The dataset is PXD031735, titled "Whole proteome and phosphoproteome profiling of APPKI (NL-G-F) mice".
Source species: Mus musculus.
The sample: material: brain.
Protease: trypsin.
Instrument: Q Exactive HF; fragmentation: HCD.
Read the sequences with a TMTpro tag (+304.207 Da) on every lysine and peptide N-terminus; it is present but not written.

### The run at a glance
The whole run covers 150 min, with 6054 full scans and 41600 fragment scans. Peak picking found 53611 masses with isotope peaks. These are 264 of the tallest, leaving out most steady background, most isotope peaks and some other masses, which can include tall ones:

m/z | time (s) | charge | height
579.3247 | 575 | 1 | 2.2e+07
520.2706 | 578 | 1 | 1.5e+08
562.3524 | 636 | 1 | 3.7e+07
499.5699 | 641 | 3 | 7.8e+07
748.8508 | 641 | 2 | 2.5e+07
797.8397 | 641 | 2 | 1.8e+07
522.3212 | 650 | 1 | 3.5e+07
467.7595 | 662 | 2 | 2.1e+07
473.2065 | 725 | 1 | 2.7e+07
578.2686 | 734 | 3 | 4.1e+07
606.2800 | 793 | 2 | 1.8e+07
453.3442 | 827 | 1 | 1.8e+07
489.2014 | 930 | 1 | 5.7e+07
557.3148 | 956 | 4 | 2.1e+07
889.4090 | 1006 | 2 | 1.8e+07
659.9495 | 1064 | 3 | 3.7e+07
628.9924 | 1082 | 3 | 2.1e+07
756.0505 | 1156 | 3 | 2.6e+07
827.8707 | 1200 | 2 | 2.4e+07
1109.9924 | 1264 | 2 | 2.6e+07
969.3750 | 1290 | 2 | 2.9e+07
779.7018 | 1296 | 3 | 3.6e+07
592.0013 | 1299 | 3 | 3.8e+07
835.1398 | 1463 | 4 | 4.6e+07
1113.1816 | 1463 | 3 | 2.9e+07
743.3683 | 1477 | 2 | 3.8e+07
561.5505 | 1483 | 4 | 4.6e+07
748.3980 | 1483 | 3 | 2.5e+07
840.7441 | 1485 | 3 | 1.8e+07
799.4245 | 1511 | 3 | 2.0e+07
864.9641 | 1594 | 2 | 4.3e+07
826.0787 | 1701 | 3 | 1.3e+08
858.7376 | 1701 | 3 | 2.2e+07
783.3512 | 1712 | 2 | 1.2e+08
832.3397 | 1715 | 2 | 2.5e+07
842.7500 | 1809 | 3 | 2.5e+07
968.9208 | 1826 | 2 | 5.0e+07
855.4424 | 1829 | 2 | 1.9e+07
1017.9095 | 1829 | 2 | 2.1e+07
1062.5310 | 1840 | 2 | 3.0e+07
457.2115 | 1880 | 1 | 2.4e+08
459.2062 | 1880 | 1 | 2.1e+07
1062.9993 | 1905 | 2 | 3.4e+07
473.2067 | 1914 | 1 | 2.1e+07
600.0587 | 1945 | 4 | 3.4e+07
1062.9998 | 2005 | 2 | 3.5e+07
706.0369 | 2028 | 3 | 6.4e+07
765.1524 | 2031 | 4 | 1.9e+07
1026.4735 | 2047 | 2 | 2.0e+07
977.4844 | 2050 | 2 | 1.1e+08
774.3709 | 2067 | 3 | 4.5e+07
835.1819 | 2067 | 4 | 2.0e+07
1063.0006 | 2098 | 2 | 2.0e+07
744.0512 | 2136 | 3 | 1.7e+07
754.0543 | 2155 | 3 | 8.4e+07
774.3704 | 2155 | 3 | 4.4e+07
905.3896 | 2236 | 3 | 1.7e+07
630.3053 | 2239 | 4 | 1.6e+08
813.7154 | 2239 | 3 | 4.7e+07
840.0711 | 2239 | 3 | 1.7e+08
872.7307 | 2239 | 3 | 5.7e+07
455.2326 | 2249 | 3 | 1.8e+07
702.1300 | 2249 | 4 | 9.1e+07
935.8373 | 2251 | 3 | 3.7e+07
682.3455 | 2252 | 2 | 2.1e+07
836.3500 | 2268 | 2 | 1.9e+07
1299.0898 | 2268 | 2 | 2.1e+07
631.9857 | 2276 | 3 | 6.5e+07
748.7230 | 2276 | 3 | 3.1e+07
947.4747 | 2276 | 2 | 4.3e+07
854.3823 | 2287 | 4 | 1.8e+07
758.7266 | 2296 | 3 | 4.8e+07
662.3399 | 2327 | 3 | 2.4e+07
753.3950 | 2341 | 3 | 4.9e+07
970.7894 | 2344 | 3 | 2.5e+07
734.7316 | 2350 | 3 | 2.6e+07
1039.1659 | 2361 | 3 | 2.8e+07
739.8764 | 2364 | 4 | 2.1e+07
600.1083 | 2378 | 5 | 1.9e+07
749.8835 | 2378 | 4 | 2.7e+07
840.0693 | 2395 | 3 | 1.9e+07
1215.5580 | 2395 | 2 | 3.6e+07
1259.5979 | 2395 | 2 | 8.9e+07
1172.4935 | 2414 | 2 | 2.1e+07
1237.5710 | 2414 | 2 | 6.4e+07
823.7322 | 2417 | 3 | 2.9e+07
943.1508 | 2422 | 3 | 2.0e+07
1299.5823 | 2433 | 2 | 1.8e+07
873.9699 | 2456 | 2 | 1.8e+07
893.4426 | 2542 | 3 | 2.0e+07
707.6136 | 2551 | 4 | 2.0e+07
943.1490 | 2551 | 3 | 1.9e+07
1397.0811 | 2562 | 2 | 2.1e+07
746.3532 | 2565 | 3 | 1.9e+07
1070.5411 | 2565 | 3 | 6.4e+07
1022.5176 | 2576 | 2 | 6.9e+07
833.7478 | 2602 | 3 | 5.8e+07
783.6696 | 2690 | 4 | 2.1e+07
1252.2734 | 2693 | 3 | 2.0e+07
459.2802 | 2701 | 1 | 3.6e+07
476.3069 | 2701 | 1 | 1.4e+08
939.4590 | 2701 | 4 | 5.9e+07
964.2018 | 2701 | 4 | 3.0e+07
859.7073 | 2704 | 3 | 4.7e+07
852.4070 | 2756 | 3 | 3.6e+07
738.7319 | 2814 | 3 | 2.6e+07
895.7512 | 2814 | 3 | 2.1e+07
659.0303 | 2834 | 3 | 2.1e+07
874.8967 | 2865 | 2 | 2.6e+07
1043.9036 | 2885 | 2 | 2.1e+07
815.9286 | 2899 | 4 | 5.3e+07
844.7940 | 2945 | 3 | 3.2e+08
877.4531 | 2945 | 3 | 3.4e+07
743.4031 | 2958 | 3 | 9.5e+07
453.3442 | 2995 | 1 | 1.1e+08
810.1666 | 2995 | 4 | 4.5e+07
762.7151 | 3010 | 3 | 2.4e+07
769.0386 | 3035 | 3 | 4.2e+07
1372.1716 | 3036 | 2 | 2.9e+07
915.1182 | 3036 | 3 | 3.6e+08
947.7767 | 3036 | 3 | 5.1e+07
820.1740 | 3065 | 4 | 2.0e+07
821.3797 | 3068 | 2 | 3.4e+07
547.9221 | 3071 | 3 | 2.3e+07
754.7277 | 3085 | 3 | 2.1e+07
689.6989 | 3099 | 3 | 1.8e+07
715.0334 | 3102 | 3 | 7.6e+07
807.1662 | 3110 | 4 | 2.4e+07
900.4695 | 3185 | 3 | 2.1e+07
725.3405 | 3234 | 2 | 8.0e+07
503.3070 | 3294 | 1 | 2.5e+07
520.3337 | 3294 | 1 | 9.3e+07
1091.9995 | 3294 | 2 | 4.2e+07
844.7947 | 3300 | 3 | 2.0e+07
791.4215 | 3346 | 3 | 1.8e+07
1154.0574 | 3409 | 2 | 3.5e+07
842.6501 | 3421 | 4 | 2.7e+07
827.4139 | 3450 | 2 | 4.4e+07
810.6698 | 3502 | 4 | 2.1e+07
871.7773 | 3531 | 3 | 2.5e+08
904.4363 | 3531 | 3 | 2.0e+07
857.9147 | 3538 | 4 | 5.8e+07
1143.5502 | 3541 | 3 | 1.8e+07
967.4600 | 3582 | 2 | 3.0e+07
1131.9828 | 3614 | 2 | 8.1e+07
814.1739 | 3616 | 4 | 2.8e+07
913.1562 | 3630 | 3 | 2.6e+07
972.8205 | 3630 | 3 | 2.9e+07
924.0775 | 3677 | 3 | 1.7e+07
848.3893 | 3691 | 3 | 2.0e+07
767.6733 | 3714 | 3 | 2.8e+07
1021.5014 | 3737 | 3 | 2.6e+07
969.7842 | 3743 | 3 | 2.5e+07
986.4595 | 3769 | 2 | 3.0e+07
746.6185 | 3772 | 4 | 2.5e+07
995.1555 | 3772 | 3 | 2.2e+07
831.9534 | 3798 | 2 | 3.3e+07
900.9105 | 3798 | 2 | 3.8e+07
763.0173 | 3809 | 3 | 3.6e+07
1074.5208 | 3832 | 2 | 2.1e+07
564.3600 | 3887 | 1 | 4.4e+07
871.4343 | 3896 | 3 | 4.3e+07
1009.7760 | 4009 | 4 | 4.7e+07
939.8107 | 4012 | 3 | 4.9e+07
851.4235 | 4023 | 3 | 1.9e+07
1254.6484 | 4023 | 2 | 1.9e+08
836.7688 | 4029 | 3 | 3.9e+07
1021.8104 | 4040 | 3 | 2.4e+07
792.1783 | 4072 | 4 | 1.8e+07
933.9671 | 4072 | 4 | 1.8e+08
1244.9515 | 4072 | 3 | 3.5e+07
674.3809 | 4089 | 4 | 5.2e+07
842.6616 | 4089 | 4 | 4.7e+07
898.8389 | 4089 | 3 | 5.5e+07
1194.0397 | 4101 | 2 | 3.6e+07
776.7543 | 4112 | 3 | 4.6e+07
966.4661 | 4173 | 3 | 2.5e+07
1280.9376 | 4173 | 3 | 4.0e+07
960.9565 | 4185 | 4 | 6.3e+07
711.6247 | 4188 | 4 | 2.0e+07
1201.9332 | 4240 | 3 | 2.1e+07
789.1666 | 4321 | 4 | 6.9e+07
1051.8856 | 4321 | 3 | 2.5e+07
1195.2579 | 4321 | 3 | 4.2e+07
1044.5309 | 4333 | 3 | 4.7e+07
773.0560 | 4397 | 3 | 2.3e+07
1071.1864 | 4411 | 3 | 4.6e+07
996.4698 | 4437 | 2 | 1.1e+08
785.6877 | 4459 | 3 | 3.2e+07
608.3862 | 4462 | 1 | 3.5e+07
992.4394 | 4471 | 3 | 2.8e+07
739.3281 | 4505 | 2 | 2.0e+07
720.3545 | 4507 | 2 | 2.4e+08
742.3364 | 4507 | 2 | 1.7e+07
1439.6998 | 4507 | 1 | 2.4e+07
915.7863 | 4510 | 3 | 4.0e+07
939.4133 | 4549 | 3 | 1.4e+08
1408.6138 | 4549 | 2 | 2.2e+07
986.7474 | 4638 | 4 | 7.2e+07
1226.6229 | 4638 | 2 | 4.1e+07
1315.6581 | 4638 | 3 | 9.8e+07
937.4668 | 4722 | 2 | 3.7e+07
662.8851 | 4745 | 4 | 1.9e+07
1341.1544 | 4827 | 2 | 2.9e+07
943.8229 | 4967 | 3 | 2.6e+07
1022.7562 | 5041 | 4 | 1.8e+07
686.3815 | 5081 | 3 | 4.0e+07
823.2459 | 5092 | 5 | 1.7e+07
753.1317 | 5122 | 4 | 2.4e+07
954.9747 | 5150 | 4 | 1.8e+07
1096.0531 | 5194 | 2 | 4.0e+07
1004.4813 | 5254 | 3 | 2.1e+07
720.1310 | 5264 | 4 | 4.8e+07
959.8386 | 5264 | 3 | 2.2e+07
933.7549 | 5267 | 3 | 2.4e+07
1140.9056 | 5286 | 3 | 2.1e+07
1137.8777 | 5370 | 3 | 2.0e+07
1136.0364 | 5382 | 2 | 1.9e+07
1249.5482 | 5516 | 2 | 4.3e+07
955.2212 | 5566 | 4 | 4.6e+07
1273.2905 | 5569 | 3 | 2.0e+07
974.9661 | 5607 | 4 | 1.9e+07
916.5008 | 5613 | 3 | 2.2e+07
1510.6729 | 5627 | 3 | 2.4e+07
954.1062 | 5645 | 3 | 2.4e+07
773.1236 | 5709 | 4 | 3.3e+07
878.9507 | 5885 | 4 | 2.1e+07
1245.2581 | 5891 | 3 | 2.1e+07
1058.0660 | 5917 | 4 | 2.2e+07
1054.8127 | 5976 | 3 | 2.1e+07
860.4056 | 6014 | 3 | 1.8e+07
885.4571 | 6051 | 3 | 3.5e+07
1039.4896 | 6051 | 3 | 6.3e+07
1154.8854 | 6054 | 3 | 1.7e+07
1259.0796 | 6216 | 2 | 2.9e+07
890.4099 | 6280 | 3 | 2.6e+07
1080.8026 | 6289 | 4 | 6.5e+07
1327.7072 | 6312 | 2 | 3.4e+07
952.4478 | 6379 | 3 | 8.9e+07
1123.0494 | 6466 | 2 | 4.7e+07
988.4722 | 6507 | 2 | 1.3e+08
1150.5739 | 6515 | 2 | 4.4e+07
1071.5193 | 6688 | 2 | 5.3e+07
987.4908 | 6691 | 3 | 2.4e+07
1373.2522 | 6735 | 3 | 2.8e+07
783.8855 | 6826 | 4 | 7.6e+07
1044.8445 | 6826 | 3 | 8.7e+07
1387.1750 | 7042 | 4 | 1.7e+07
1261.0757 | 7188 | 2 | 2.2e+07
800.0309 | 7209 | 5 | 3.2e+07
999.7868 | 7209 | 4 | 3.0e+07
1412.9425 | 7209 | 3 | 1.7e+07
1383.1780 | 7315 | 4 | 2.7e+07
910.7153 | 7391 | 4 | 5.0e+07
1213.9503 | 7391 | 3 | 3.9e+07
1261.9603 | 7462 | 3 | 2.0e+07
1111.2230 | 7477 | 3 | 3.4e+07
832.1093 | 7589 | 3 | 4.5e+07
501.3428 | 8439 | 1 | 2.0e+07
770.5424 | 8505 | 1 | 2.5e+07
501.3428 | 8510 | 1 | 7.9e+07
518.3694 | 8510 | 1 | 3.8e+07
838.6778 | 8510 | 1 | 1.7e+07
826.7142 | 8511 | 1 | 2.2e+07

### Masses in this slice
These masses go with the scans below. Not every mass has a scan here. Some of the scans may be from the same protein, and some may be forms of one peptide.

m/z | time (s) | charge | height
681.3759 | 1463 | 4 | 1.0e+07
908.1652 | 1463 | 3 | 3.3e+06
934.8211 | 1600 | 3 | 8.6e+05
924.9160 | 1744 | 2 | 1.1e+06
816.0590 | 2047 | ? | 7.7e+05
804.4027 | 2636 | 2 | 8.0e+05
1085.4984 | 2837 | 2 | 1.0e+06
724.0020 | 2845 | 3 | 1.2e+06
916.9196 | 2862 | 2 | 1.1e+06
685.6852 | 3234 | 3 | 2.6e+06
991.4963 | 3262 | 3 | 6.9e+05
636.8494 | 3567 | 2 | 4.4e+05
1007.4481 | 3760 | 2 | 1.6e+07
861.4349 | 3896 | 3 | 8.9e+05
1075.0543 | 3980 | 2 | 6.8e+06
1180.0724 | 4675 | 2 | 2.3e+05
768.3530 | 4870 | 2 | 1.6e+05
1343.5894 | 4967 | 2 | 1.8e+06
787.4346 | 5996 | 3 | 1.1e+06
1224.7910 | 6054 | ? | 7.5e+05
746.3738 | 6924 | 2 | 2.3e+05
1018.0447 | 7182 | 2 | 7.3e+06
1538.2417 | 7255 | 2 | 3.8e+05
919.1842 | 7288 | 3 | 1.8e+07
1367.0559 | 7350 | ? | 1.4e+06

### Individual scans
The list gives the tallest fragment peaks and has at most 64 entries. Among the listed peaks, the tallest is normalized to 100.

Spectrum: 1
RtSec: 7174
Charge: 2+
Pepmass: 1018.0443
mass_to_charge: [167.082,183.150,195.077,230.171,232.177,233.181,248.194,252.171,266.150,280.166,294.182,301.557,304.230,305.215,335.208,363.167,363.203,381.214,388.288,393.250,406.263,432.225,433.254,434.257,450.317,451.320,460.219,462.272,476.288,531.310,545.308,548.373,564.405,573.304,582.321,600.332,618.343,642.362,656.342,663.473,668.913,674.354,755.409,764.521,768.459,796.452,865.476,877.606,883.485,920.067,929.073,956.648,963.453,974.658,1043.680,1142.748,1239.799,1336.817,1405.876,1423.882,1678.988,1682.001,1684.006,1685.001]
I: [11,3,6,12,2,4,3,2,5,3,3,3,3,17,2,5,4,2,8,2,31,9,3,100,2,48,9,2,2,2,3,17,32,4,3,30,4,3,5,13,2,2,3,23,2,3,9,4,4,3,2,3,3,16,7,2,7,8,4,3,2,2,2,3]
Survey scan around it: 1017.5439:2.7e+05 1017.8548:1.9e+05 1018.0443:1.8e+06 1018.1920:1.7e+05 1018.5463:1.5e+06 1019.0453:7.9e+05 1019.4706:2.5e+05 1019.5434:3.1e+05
Best match: EPS(ph)PVS(ph)PITVLK (prob. 99%)
Protein: Neuronal acetylcholine receptor subunit alpha-4 (Chrna4, O70174)
Fragment assignments: 305.215 is tag ion, 406.263 is a1, 434.257 is b1, 451.320 is y1, 531.310 is b2, 564.405 is y2, 600.332 is b3-98, 663.473 is y3, 764.521 is y4, 796.452 is b5-98, 877.606 is y5, 956.648 is y6-18, 963.453 is b6-98, 974.658 is y6, 1043.680 is y7-98, 1142.748 is y8-98, 1239.799 is y9-98

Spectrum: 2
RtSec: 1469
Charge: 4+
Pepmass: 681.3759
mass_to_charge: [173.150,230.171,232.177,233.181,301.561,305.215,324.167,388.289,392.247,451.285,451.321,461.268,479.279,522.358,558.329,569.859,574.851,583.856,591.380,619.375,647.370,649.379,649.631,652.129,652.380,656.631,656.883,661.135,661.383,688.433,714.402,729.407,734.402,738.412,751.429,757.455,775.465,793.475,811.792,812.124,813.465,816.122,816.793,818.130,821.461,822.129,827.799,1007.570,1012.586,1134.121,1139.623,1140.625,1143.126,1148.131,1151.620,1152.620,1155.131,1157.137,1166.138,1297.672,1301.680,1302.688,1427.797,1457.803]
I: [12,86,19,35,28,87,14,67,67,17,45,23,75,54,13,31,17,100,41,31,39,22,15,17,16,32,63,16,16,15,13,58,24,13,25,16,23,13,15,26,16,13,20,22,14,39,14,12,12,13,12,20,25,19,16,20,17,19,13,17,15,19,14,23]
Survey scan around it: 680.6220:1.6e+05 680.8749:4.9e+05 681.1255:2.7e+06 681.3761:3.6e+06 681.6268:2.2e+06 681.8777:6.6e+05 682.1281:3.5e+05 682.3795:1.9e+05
Best match: SSPASKPGSTPSRPSS(ph)AK selected as M+1 (prob. 55%) or SSPASKPGSTPS(ph)RPSSAK selected as M+1 (prob. 30%) or SSPASKPGST(ph)PSRPSSAK selected as M+1 (prob. 10%)
Protein: Microtubule-associated protein RP/EB family member 2 (Mapre2, Q8R001)
Fragment assignments for the leading candidate: 305.215 is tag ion, 392.247 is b1, 451.285 is a2, 451.321 is y1, 461.268 is b2-18, 479.279 is b2, 522.358 is y2, 574.851 is b6-18^2+, 583.856 is b6^2+, 591.380 is y3-98, 619.375 is a4, 647.370 is b4, 652.380 is b8-17^2+, 656.631 is precursor-98^4+, 656.883 is precursor-98^4+ isotope, 688.433 is int. PASK, 729.407 is y12-98^2+, 734.402 is b5, 775.465 is y5-98, 1457.803 is y12-98

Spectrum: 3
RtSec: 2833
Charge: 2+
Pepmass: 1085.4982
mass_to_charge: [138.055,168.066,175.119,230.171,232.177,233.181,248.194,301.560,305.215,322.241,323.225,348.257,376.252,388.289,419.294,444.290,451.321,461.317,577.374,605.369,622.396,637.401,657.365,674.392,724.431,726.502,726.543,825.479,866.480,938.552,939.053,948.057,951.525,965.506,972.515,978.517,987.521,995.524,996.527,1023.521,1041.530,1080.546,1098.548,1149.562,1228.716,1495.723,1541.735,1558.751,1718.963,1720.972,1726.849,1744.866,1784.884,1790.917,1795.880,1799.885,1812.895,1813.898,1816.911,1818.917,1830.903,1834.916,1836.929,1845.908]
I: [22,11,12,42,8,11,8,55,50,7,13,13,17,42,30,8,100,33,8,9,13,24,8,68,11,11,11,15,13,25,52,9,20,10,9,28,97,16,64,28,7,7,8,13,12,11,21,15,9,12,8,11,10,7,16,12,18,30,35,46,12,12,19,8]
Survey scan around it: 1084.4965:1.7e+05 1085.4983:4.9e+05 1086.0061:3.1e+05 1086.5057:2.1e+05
Best match: RSGS(ph)GYEGS(ph)TSWK (prob. 95%)
Protein: C-type lectin domain family 2 member L (Clec2l, P0C7M9)
Fragment assignments: 305.215 is tag ion, 451.321 is y1, 461.317 is b1, 577.374 is a3, 605.369 is b3, 637.401 is y2, 674.392 is b4-98, 724.431 is y3, 825.479 is y4, 951.525 is y6-98, 1023.521 is b7-98, 1080.546 is b8-98

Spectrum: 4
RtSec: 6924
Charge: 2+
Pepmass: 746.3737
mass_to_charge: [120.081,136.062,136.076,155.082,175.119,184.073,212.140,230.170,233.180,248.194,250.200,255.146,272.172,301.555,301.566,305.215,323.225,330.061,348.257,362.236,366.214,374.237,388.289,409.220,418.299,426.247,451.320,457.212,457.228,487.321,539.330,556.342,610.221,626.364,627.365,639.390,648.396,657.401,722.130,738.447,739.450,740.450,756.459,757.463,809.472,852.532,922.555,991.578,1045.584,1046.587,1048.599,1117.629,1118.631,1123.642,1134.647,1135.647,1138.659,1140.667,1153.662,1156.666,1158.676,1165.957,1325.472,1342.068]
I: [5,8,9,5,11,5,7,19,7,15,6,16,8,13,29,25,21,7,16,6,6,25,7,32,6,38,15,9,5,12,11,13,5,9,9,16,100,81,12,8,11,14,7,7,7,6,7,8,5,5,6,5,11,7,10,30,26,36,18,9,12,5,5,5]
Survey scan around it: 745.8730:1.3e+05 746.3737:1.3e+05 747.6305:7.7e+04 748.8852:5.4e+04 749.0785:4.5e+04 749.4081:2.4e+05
Best match: S(ph)LS(ph)LSLPGPR selected as M+1 (prob. 99%)
Protein: 3',5'-cyclic-AMP phosphodiesterase 4A (Pde4a, O89084)
Fragment assignments: 175.119 is y1, 255.146 is y2-17, 272.172 is y2, 305.215 is tag ion, 409.220 is y4-17, 426.247 is y4, 487.321 is b2-98, 539.330 is y5, 626.364 is y6, 627.365 is y6 isotope, 739.450 is y7, 740.450 is y7 isotope

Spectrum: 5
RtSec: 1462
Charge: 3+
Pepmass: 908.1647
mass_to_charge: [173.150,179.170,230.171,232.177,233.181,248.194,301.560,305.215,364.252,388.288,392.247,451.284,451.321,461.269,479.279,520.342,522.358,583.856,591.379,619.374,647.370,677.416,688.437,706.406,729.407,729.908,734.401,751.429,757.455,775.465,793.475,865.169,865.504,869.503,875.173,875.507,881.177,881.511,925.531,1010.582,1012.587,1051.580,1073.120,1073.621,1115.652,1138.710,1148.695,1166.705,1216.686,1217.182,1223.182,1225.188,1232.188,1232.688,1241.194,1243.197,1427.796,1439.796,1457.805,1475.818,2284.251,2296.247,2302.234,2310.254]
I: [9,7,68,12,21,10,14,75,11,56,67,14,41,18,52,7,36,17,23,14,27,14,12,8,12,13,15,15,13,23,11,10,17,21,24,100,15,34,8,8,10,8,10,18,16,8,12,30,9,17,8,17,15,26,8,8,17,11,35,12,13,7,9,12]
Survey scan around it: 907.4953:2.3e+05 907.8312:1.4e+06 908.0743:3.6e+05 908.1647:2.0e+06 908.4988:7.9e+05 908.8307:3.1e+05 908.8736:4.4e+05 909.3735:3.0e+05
Best match: SSPASKPGSTPSRPSS(ph)AK selected as M+1 (prob. 75%) or SSPASKPGSTPS(ph)RPSSAK selected as M+1 (prob. 20%)
Protein: Microtubule-associated protein RP/EB family member 2 (Mapre2, Q8R001)
Fragment assignments for the leading candidate: 305.215 is tag ion, 364.252 is a1, 392.247 is b1, 451.284 is a2, 451.321 is y1, 461.269 is b2-18, 479.279 is b2, 522.358 is y2, 583.856 is b6^2+, 591.379 is y3-98, 619.374 is a4, 647.370 is b4, 688.437 is int. PASK, 706.406 is a5, 729.407 is y12-98^2+, 729.908 is y12-98^2+ isotope, 734.401 is b5, 775.465 is y5-98, 875.173 is precursor-98^3+, 875.507 is precursor-98^3+ isotope, 1051.580 is b16-98^2+, 1073.120 is y16-98^2+, 1073.621 is y16-98^2+ isotope, 1115.652 is y8-98, 1138.710 is a6, 1148.695 is b6-18, 1166.705 is b6, 1457.805 is y12-98

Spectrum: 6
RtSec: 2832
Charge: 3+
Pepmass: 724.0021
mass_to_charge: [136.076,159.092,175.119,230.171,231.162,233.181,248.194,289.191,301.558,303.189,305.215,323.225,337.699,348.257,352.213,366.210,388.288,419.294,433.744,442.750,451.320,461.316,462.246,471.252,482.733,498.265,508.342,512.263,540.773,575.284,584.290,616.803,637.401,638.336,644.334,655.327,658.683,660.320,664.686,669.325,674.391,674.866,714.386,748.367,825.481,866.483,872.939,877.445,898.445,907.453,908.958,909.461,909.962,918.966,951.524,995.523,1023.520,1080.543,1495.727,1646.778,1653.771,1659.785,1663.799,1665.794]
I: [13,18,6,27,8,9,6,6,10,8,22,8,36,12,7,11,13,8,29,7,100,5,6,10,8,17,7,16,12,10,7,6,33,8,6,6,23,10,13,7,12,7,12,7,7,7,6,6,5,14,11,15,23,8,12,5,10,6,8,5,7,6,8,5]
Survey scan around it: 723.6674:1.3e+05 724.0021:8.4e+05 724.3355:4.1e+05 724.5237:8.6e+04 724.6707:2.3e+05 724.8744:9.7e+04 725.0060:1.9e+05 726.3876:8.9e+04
The same neutral mass as scan 3, at another charge and at about the same time. The peaks in common include scan 3's b1, y1, y2 and y4.
Best match: RSGS(ph)GYEGS(ph)TSWK (prob. 55%) or RSGS(ph)GYEGSTS(ph)WK (prob. 30%) or RSGS(ph)GYEGST(ph)SWK (prob. 15%)
Protein: C-type lectin domain family 2 member L (Clec2l, P0C7M9)
Fragment assignments for the leading candidate: 136.076 is immonium Y, 159.092 is immonium W, 231.162 is b1^2+, 303.189 is b3^2+, 305.215 is tag ion, 337.699 is b4-98^2+, 366.210 is b5-98^2+, 451.320 is y1, 461.316 is b1, 512.263 is b7-98^2+, 540.773 is b8-98^2+, 637.401 is y2, 674.391 is b4-98, 825.481 is y4, 951.524 is y6-98, 1023.520 is b7-98, 1080.543 is b8-98

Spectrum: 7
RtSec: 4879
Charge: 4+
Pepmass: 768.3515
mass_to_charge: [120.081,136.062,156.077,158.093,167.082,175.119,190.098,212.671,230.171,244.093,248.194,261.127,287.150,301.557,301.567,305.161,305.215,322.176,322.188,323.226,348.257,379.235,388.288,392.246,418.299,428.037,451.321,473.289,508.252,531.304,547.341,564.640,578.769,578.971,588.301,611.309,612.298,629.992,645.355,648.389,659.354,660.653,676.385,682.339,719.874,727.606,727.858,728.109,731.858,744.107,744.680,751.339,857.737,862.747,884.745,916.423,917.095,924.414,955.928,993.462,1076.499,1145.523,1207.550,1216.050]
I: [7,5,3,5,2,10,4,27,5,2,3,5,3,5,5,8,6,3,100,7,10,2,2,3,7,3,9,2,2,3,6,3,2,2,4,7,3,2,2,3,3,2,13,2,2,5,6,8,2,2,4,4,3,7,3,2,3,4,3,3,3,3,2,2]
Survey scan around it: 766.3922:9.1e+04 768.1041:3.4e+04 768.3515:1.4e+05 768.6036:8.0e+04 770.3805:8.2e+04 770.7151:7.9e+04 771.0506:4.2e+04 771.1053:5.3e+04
Best match: LEELRDGAESSRDS(ph)M(ox)EINEADFR selected as M+1 (prob. 35%) or LEELRDGAESS(ph)RDSM(ox)EINEADFR selected as M+1 (prob. 30%) or LEELRDGAES(ph)SRDSM(ox)EINEADFR selected as M+1 (prob. 30%)
Protein: Brefeldin A-inhibited guanine nucleotide-exchange protein 3 (Arfgef3, Q3UGY8)
Fragment assignments for the leading candidate: 120.081 is immonium F, 158.093 is y1-17, 175.119 is y1, 244.093 is int. NE, 305.161 is y2-17, 305.215 is tag ion, 322.188 is y2, 418.299 is b1, 473.289 is b5^2+, 508.252 is y4, 547.341 is b2, 588.301 is b13^3+, 648.389 is a3, 659.354 is b9^2+, 676.385 is b3, 751.339 is y6, 993.462 is y8, 1076.499 is y9-64

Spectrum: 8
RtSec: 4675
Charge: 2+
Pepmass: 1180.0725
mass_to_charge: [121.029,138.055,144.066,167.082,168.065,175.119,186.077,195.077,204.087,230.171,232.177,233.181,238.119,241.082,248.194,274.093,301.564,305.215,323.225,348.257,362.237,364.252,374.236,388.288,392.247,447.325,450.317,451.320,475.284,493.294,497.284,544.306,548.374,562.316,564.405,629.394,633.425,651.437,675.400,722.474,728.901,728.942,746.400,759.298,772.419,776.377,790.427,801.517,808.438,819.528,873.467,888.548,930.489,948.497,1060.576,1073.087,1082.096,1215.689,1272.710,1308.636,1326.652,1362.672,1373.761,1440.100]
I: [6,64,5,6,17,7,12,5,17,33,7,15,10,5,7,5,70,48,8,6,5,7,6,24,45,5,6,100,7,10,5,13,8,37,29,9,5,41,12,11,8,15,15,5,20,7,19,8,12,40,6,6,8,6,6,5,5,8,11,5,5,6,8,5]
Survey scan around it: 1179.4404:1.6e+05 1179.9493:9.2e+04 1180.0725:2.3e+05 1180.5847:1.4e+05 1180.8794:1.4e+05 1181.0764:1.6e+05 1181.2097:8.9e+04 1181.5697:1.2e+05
Best match: STS(ph)IDTGPTES(ph)PASLK (prob. 85%) or STSIDT(ph)GPTES(ph)PASLK (prob. 10%)
Protein: Intersectin-1 (Itsn1, Q9Z0R4)
Fragment assignments for the leading candidate: 305.215 is tag ion, 364.252 is a1, 392.247 is b1, 451.320 is y1, 475.284 is b2-18, 493.294 is b2, 562.316 is b3-98, 564.405 is y2, 633.425 is y3-18, 651.437 is y3, 675.400 is b4-98, 722.474 is y4, 790.427 is b5-98, 801.517 is y5-18, 819.528 is y5, 888.548 is y6-98, 948.497 is b7-98, 1215.689 is y9-98, 1272.710 is y10-98, 1373.761 is y11-98

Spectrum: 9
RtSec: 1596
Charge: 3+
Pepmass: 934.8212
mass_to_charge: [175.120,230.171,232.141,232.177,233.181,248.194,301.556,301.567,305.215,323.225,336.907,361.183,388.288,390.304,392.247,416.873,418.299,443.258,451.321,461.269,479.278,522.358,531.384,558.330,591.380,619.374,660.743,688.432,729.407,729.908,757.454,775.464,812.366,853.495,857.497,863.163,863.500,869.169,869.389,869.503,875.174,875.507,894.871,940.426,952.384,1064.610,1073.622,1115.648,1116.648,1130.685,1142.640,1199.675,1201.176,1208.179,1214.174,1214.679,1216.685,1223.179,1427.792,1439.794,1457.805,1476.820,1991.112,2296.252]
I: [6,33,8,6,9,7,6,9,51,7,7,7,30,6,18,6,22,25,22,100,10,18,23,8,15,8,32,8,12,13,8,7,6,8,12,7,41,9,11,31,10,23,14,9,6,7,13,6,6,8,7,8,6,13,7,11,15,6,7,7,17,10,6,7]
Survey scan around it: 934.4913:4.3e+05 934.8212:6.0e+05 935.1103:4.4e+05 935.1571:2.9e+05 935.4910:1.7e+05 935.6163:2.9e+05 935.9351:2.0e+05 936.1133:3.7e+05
Best match: SSPAS(ph)KPGSTPSRPSS(ph)AK selected as M+1 (prob. 75%) or SS(ph)PASKPGSTPSRPSS(ph)AK selected as M+1 (prob. 5%) or SSPAS(ph)KPGSTPSRPS(ph)SAK selected as M+1 (prob. 5%)
Protein: Microtubule-associated protein RP/EB family member 2 (Mapre2, Q8R001)
Fragment assignments for the leading candidate: 305.215 is tag ion, 392.247 is b1, 451.321 is y1, 461.269 is b2-18, 479.278 is b2, 522.358 is y2, 558.330 is b3-18, 591.380 is y3-98, 729.407 is y12-98^2+, 729.908 is y12-98^2+ isotope, 775.464 is y5-98, 1115.648 is y8-98, 1116.648 is y8-98 isotope, 1216.685 is y9-98, 1457.805 is y12-98

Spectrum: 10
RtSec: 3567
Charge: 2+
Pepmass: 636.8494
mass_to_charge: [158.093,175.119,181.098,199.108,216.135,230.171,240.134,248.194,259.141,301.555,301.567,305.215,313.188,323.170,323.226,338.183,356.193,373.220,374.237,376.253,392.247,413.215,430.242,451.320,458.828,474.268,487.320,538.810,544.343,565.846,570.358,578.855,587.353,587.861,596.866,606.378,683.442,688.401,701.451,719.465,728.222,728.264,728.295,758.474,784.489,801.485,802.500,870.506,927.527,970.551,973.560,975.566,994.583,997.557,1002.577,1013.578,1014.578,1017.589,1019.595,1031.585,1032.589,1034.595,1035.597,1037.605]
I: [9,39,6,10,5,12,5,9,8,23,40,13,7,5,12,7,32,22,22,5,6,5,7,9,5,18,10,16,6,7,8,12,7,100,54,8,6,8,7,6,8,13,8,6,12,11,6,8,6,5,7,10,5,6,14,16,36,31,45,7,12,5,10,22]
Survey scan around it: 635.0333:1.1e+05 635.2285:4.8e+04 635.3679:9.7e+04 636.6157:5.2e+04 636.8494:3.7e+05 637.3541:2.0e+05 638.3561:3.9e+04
Best match: S(ph)LTLTPTR (prob. 98%)
Protein: Girdin (Ccdc88a, Q5SNZ0)
Fragment assignments: 158.093 is y1-17, 175.119 is y1, 259.141 is y2-17, 305.215 is tag ion, 356.193 is y3-17, 373.220 is y3, 474.268 is y4, 487.320 is b2-98, 587.353 is y5, 587.861 is precursor-98^2+, 688.401 is y6, 701.451 is b4-98, 801.485 is y7, 802.500 is b5-98

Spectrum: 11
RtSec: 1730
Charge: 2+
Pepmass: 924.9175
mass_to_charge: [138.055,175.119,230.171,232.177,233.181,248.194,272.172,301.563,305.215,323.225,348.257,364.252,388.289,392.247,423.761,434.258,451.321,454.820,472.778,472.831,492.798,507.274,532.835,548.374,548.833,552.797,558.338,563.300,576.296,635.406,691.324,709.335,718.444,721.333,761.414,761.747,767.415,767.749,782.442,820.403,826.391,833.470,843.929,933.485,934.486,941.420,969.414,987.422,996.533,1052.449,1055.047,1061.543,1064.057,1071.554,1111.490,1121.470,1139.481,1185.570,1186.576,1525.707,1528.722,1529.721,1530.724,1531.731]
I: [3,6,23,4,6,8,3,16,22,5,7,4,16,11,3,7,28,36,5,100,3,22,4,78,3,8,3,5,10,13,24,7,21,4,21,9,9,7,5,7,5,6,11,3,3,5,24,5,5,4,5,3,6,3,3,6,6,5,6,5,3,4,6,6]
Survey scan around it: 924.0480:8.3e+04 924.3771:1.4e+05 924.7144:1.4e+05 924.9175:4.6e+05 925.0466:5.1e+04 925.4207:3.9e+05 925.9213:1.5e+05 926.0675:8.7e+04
Best match: SDS(ph)DYDM(ox)SPK (prob. 95%)
Protein: 3',5'-cyclic-AMP phosphodiesterase 4A (Pde4a, O89084)
Fragment assignments: 305.215 is tag ion, 364.252 is a1, 392.247 is b1, 451.321 is y1, 507.274 is b2, 548.374 is y2, 576.296 is b3-98, 635.406 is y3, 691.324 is b4-98, 718.444 is y4-64, 782.442 is y4, 833.470 is y5-64, 969.414 is b6-98, 996.533 is y6-64

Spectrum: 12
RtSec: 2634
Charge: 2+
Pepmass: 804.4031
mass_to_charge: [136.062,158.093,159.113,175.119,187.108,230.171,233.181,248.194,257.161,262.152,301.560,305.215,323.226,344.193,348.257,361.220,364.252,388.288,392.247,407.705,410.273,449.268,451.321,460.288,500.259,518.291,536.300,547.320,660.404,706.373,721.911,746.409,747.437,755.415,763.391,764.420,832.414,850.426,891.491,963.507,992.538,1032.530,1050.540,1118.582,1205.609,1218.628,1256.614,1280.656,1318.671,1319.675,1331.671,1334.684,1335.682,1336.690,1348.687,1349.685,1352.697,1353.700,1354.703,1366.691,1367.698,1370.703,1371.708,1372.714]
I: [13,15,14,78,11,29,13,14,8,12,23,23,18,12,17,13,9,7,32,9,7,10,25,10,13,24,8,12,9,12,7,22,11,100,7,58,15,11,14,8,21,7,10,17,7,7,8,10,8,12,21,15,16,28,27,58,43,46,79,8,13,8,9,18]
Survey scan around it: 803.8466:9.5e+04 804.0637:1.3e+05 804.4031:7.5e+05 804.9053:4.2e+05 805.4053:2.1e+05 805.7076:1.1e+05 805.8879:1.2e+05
Best match: SGS(ph)TGSSLSVSVR (prob. 85%) or SGST(ph)GSSLSVSVR (prob. 15%)
Protein: Brefeldin A-inhibited guanine nucleotide-exchange protein 3 (Arfgef3, Q3UGY8)
Fragment assignments for the leading candidate: 158.093 is y1-17, 175.119 is y1, 257.161 is y2-17, 305.215 is tag ion, 344.193 is y3-17, 361.220 is y3, 364.252 is a1, 392.247 is b1, 449.268 is b2, 460.288 is y4, 518.291 is b3-98, 547.320 is y5, 660.404 is y6, 747.437 is y7, 755.415 is precursor-98^2+, 763.391 is b6-98, 850.426 is b7-98, 891.491 is y9, 963.507 is b8-98, 992.538 is y10, 1050.540 is b9-98, 1118.582 is y12-98

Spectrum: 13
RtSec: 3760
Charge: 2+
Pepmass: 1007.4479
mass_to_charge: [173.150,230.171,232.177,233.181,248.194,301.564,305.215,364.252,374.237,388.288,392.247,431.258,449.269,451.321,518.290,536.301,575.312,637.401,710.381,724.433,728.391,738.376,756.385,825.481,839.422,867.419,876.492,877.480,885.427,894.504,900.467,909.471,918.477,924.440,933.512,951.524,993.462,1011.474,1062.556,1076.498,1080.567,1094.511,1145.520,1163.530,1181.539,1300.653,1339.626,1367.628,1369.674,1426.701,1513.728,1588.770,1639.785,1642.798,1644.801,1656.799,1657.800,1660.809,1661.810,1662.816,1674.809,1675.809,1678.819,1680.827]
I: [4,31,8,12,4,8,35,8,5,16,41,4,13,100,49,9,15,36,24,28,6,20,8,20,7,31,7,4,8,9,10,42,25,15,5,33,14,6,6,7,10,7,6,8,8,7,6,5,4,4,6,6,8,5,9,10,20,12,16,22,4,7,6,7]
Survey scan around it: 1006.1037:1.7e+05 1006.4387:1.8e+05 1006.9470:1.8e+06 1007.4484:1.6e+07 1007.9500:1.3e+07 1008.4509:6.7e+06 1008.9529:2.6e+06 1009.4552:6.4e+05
Relative to scan 3, the neutral mass is about 156.10 Da lighter. Recurring here: that scan's y1, y2, y3 and y4. Shifted by that mass: that scan's b3 to 449.269 (b2 here).
Best match: SGS(ph)GYEGS(ph)TSWK (prob. 90%) or SGS(ph)GYEGST(ph)SWK (prob. 10%)
Protein: C-type lectin domain family 2 member L (Clec2l, P0C7M9)
Fragment assignments for the leading candidate: 305.215 is tag ion, 364.252 is a1, 392.247 is b1, 431.258 is b2-18, 449.269 is b2, 451.321 is y1, 518.290 is b3-98, 575.312 is b4-98, 637.401 is y2, 724.433 is y3, 738.376 is b5-98, 825.481 is y4, 867.419 is b6-98, 894.504 is y5-98, 924.440 is b7-98, 951.524 is y6-98, 1080.567 is y7-98, 1300.653 is y9-98

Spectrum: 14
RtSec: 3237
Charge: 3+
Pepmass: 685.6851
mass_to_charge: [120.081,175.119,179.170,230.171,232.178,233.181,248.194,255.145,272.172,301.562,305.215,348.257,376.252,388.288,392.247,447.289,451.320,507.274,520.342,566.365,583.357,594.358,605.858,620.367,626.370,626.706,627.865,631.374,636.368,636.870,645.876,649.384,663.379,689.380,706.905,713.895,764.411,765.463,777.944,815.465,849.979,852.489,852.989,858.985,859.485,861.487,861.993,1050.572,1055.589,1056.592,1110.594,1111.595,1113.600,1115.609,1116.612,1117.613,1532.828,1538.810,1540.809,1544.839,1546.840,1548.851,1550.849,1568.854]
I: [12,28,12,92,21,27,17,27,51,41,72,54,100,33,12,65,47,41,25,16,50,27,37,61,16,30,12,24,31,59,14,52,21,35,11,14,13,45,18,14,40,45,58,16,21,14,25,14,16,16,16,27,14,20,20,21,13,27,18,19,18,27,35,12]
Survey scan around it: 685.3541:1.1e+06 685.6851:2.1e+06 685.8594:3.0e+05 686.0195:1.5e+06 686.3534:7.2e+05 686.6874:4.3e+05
Best match: unknown

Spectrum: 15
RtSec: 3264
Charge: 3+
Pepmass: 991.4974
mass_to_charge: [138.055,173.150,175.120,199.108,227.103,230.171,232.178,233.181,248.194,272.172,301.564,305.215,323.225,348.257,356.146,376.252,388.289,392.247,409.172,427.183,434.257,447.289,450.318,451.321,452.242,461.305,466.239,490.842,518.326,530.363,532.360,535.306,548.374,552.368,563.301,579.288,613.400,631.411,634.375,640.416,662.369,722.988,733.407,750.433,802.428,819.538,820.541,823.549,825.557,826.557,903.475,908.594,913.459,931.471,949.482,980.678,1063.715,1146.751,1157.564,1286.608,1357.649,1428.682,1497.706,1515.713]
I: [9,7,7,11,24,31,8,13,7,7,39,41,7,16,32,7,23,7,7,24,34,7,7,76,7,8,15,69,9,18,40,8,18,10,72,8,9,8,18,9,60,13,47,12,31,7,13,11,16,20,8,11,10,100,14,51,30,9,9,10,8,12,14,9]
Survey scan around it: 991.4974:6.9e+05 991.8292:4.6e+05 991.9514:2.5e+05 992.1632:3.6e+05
Best match: EEVASEPEEAAS(ph)PTT(ph)PKK (prob. 60%) or EEVAS(ph)EPEEAASPTT(ph)PKK (prob. 35%)
Protein: Nucleolar protein 56 (Nop56, Q9D6Z1)
Fragment assignments for the leading candidate: 199.108 is int. PT, 227.103 is int. EP, 305.215 is tag ion, 356.146 is int. EPE, 427.183 is int. PEEA, 434.257 is b1, 451.321 is y1, 490.842 is y3^2+, 530.363 is int. PK, 532.360 is y4-98^2+, 535.306 is a2, 563.301 is b2, 631.411 is y6-98^2+, 634.375 is a3, 662.369 is b3, 733.407 is b4, 750.433 is y8-98^2+, 802.428 is b5-18, 931.471 is b6-18, 949.482 is b6, 980.678 is y3, 1063.715 is y4-98, 1157.564 is b8-18, 1286.608 is b9-18, 1357.649 is b10-18, 1428.682 is b11-18, 1515.713 is b12-98

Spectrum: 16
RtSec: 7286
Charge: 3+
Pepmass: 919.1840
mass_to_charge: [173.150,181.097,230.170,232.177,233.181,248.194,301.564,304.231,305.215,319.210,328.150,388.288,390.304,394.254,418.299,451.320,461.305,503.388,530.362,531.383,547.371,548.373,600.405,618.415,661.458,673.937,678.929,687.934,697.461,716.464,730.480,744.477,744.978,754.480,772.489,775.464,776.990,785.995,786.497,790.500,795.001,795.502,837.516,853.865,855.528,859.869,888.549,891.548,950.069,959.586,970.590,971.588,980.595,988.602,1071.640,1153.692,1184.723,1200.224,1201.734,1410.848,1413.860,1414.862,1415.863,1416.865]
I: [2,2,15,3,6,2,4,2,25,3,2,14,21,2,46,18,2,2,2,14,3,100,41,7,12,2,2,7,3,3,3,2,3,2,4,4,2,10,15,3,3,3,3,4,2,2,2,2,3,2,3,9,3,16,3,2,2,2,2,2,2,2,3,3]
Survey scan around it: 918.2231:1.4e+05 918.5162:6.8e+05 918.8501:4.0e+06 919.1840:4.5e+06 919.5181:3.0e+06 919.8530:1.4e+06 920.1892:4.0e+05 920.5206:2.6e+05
Best match: LLS(ph)PGTSKIT(ph)PTELPK selected as M+1 (prob. 40%) or LLSPGT(ph)SKIT(ph)PTELPK selected as M+1 (prob. 30%) or LLSPGTS(ph)KIT(ph)PTELPK selected as M+1 (prob. 25%)
Protein: Intersectin-1 (Itsn1, Q9Z0R4)
Fragment assignments for the leading candidate: 305.215 is tag ion, 328.150 is int. PTE, 390.304 is a1, 418.299 is b1, 451.320 is y1, 503.388 is a2, 530.362 is y2-18, 531.383 is b2, 548.373 is y2, 600.405 is b3-98, 661.458 is y3, 687.934 is b8-98^2+, 697.461 is b4-98, 744.477 is b9-98^2+, 744.978 is b9-98^2+ isotope, 754.480 is b5-98, 772.489 is y4-18, 775.464 is int. PGTSK, 790.500 is y4, 855.528 is b6-98, 888.549 is int. PGTSKI, 891.548 is y5, 970.590 is y6-18, 971.588 is y6-18 isotope, 988.602 is y6, 1071.640 is y7-98, 1184.723 is y8-98

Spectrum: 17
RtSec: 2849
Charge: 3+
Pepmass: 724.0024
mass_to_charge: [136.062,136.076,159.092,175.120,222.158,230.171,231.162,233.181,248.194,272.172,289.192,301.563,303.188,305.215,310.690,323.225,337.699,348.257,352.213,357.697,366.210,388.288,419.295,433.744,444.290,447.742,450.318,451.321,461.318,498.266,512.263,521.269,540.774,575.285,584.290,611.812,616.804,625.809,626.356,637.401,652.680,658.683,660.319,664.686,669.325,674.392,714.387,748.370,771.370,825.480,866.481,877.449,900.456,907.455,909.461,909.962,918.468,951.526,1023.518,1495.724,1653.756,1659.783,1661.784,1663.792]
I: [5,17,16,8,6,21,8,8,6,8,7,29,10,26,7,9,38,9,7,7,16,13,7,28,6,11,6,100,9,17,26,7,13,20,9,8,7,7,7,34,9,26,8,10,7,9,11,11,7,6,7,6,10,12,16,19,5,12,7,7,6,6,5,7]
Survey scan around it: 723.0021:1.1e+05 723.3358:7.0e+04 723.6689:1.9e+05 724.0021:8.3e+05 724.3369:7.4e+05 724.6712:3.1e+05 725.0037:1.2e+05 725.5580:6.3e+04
The same neutral mass as scan 3, at another charge and at about the same time. Shared peaks include that scan's b1, y1, y2 and y4.
Best match: RSGS(ph)GYEGS(ph)TSWK (prob. 50%) or RSGS(ph)GYEGSTS(ph)WK (prob. 30%) or RSGS(ph)GYEGST(ph)SWK (prob. 15%)
Protein: C-type lectin domain family 2 member L (Clec2l, P0C7M9)
Fragment assignments for the leading candidate: 136.076 is immonium Y, 159.092 is immonium W, 231.162 is b1^2+, 303.188 is b3^2+, 305.215 is tag ion, 310.690 is y2-17^2+, 337.699 is b4-98^2+, 366.210 is b5-98^2+, 447.742 is b6-98^2+, 451.321 is y1, 461.318 is b1, 512.263 is b7-98^2+, 540.774 is b8-98^2+, 637.401 is y2, 674.392 is b4-98, 825.480 is y4, 951.526 is y6-98, 1023.518 is b7-98

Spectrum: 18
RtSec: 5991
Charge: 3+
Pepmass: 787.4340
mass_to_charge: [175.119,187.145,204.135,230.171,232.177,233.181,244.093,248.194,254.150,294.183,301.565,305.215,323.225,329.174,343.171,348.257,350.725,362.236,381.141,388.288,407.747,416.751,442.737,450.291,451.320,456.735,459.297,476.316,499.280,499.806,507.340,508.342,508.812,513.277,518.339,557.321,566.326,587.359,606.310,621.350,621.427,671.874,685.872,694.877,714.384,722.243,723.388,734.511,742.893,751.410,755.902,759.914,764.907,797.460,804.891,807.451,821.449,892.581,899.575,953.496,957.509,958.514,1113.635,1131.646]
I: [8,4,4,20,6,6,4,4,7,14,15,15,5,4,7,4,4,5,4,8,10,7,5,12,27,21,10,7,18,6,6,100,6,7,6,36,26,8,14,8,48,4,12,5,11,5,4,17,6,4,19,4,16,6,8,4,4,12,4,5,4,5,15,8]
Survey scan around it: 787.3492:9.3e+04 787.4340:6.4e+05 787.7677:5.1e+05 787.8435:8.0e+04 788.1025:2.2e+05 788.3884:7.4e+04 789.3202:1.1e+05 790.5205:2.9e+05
Best match: GRS(ph)LNIADQEGTLLGK (prob. 99%)
Protein: SURP and G-patch domain-containing protein 2 (Sugp2, Q8CH09)
Fragment assignments: 244.093 is int. DQ, 294.183 is b3-98^2+, 305.215 is tag ion, 343.171 is b3^2+, 350.725 is b4-98^2+, 362.236 is b1, 407.747 is b5-98^2+, 451.320 is y1, 456.735 is b5^2+, 499.806 is b7-98^2+, 508.342 is y2, 513.277 is b6^2+, 518.339 is b2, 557.321 is b8-98^2+, 587.359 is b3-98, 606.310 is b8^2+, 621.350 is b9-98^2+, 621.427 is y3, 685.872 is b10-98^2+, 714.384 is b11-98^2+, 734.511 is y4, 764.907 is b12-98^2+, 804.891 is b12-18^2+, 821.449 is b13-98^2+, 892.581 is y6, 1113.635 is b8-98

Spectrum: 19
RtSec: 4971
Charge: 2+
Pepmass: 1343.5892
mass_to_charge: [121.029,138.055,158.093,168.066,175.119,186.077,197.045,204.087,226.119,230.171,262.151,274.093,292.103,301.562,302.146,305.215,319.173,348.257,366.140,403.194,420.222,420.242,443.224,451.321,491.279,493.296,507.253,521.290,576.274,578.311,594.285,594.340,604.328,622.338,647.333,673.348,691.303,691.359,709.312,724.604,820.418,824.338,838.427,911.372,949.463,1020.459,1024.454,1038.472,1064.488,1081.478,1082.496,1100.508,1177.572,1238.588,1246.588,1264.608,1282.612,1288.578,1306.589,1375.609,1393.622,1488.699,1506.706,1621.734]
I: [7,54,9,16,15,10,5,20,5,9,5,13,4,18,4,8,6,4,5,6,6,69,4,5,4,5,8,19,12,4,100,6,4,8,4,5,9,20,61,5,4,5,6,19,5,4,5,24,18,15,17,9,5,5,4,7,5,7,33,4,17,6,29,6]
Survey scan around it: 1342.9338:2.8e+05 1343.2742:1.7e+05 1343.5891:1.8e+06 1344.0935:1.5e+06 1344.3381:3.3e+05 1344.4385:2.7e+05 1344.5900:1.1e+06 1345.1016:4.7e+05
Best match: DTTS(ph)FEDISPQGISDDSSTGSR (prob. 98%)
Protein: Girdin (Ccdc88a, Q5SNZ0)
Fragment assignments: 158.093 is y1-17, 175.119 is y1, 226.119 is int. PQ, 262.151 is y2, 302.146 is y3-17, 305.215 is tag ion, 319.173 is y3, 403.194 is y4-17, 420.222 is y4, 420.242 is b1, 493.296 is a2, 507.253 is y5, 521.290 is b2, 576.274 is y6-18, 594.285 is y6, 594.340 is a3, 604.328 is b3-18, 622.338 is b3, 691.303 is y7-18, 691.359 is b4-98, 709.312 is y7, 824.338 is y8, 838.427 is b5-98, 911.372 is y9, 1024.454 is y10, 1081.478 is y11, 1082.496 is b7-98, 1282.612 is b9-98, 1288.578 is y13-18, 1306.589 is y13, 1375.609 is y14-18, 1393.622 is y14, 1488.699 is y15-18, 1506.706 is y15, 1621.734 is y16

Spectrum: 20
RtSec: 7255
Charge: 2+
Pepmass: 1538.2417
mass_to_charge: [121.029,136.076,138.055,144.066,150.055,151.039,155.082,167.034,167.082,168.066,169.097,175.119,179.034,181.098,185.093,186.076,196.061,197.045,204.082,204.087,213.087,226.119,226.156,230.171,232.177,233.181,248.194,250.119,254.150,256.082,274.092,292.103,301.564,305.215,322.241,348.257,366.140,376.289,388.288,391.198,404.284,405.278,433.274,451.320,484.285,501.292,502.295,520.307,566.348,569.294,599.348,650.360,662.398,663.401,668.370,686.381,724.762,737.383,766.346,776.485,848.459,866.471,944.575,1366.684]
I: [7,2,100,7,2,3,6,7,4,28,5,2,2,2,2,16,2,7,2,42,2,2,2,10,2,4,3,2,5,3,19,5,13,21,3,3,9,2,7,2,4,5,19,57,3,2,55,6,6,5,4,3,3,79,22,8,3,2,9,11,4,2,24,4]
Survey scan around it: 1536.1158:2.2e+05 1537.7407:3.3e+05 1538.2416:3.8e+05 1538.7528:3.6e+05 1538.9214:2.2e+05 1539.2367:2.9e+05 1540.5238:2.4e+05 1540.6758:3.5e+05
Best match: QS(ph)PSPTLEEEPGVLS(ph)DPALPDK selected as M+1 (prob. 50%) or QSPS(ph)PTLEEEPGVLS(ph)DPALPDK selected as M+1 (prob. 25%)
Protein: 3',5'-cyclic-AMP phosphodiesterase 4A (Pde4a, O89084), if the peptide is right
Fragment assignments for the leading candidate: 254.150 is int. PGV, 305.215 is tag ion, 405.278 is a1, 433.274 is b1, 451.320 is y1, 502.295 is b2-98, 566.348 is y2, 599.348 is b3-98, 663.401 is y3, 686.381 is b4-98, 766.346 is b4-18, 776.485 is y4, 944.575 is y6

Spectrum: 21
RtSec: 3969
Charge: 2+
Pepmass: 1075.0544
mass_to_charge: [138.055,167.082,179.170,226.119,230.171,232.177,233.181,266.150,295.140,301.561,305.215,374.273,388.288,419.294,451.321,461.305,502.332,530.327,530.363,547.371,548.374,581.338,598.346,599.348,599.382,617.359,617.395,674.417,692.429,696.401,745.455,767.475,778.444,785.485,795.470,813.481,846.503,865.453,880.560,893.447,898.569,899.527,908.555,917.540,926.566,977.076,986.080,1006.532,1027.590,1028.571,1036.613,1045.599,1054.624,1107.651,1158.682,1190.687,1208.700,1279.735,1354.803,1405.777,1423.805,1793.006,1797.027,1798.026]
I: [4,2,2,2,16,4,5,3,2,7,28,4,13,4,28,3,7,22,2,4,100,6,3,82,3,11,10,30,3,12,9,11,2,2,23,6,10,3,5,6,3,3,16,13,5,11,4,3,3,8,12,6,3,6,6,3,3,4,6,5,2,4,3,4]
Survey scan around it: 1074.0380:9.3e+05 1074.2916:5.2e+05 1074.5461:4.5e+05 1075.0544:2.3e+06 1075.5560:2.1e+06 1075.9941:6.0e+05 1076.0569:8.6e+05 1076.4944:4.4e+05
Best match: RMSSEGPPRMS(ph)PK selected as M+1 (prob. 50%)
Protein: Ataxin-2 (Atxn2, O70305), if the peptide is right
Fragment assignments: 305.215 is tag ion, 451.321 is y1, 530.363 is y2-18, 548.374 is y2, 617.395 is y3-98

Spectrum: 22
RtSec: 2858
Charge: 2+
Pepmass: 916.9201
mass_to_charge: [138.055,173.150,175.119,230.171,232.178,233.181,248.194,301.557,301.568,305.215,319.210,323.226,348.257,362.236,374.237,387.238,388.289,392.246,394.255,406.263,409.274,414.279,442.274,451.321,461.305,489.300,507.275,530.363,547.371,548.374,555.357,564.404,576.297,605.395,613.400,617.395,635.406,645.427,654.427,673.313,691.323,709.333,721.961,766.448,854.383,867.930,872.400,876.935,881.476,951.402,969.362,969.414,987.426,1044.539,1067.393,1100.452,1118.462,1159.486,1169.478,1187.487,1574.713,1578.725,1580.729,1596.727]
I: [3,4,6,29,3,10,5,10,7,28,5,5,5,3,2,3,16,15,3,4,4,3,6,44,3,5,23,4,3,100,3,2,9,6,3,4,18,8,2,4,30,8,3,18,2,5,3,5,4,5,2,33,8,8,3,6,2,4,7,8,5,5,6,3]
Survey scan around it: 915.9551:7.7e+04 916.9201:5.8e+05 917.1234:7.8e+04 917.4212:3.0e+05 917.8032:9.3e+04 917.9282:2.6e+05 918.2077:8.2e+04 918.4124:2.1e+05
Relative to scan 11, the neutral mass is about 15.99 Da lighter. Recurring here: scan 11's b1, b2, y1, y2 and y3. Moved by the same mass: scan 11's y4 to 766.448.
Best match: SDS(ph)DYDMSPK (prob. 99%)
Protein: 3',5'-cyclic-AMP phosphodiesterase 4A (Pde4a, O89084)
Fragment assignments: 305.215 is tag ion, 392.246 is b1, 451.321 is y1, 507.275 is b2, 530.363 is y2-18, 548.374 is y2, 576.297 is b3-98, 617.395 is y3-18, 635.406 is y3, 691.323 is b4-98, 766.448 is y4, 854.383 is b5-98, 867.930 is precursor-98^2+, 881.476 is y5, 969.414 is b6-98, 1044.539 is y6, 1067.393 is b6, 1100.452 is b7-98, 1187.487 is b8-98

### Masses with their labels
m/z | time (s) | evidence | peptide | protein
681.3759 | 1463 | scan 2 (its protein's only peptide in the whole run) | SSPASKPGSTPSRPSS(ph)AK selected as M+1 (site uncertain) | Mapre2 (rests on one peptide)
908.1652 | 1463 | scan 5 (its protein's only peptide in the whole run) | SSPASKPGSTPSRPSS(ph)AK selected as M+1 (site uncertain) | Mapre2 (rests on one peptide)
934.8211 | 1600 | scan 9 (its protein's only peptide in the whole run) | SSPAS(ph)KPGSTPSRPSS(ph)AK selected as M+1 (site uncertain) | Mapre2 (rests on one peptide)
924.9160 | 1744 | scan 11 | SDS(ph)DYDM(ox)SPK | Pde4a
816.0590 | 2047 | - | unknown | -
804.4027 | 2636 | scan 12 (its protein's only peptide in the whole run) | SGS(ph)TGSSLSVSVR (site uncertain) | Arfgef3 (rests on one peptide)
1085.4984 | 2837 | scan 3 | RSGS(ph)GYEGS(ph)TSWK | Clec2l
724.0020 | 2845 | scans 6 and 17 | RSGS(ph)GYEGS(ph)TSWK (site uncertain) | Clec2l
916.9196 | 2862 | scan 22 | SDS(ph)DYDMSPK | Pde4a
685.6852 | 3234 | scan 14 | unknown | -
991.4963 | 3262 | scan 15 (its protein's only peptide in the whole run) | EEVASEPEEAAS(ph)PTT(ph)PKK (site uncertain) | Nop56 (rests on one peptide)
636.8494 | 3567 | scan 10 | S(ph)LTLTPTR | Ccdc88a
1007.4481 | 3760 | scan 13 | SGS(ph)GYEGS(ph)TSWK (site uncertain) | Clec2l
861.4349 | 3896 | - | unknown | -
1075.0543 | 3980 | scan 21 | RMSSEGPPRMS(ph)PK selected as M+1 (only a guess) | Atxn2, if the peptide is right
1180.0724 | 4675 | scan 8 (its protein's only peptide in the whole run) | STS(ph)IDTGPTES(ph)PASLK (site uncertain) | Itsn1 (rests on one peptide)
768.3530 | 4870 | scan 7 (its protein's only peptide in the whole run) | LEELRDGAESSRDS(ph)M(ox)EINEADFR selected as M+1 (site uncertain) | Arfgef3 (rests on one peptide)
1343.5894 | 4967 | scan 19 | DTTS(ph)FEDISPQGISDDSSTGSR | Ccdc88a
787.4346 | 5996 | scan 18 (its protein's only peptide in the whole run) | GRS(ph)LNIADQEGTLLGK | Sugp2 (rests on one peptide)
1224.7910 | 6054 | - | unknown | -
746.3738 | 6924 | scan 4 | S(ph)LS(ph)LSLPGPR selected as M+1 | Pde4a
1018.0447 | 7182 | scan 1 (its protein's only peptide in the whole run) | EPS(ph)PVS(ph)PITVLK | Chrna4 (rests on one peptide)
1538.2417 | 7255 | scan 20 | QS(ph)PSPTLEEEPGVLS(ph)DPALPDK selected as M+1 (uncertain) | Pde4a, if the peptide is right
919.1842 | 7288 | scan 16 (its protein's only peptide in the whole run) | LLS(ph)PGTSKIT(ph)PTELPK selected as M+1 (site uncertain) | Itsn1 (rests on one peptide)
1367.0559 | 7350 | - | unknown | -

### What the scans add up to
- Scans 3, 6, 13 and 17: 2 peptides of C-type lectin domain family 2 member L (Clec2l, P0C7M9). These scans cover residues 44-56 of its 211 residues.
- Scans 4, 11 and 22: 2 peptides of 3',5'-cyclic-AMP phosphodiesterase 4A (Pde4a, O89084). These scans cover residues 11-20 and 145-154 of its 844 residues. Scan 20 may belong here too.
- Scans 7 and 12: 2 peptides of Brefeldin A-inhibited guanine nucleotide-exchange protein 3 (Arfgef3, Q3UGY8). These scans cover residues 458-480 and 2088-2100 of its 2170 residues.
- Scans 8 and 16: 2 peptides of Intersectin-1 (Itsn1, Q9Z0R4). These scans cover residues 969-984 and 1128-1143 of its 1714 residues.
- Scans 10 and 19: 2 peptides of Girdin (Ccdc88a, Q5SNZ0). These scans cover residues 1417-1424 and 1559-1580 of its 1873 residues.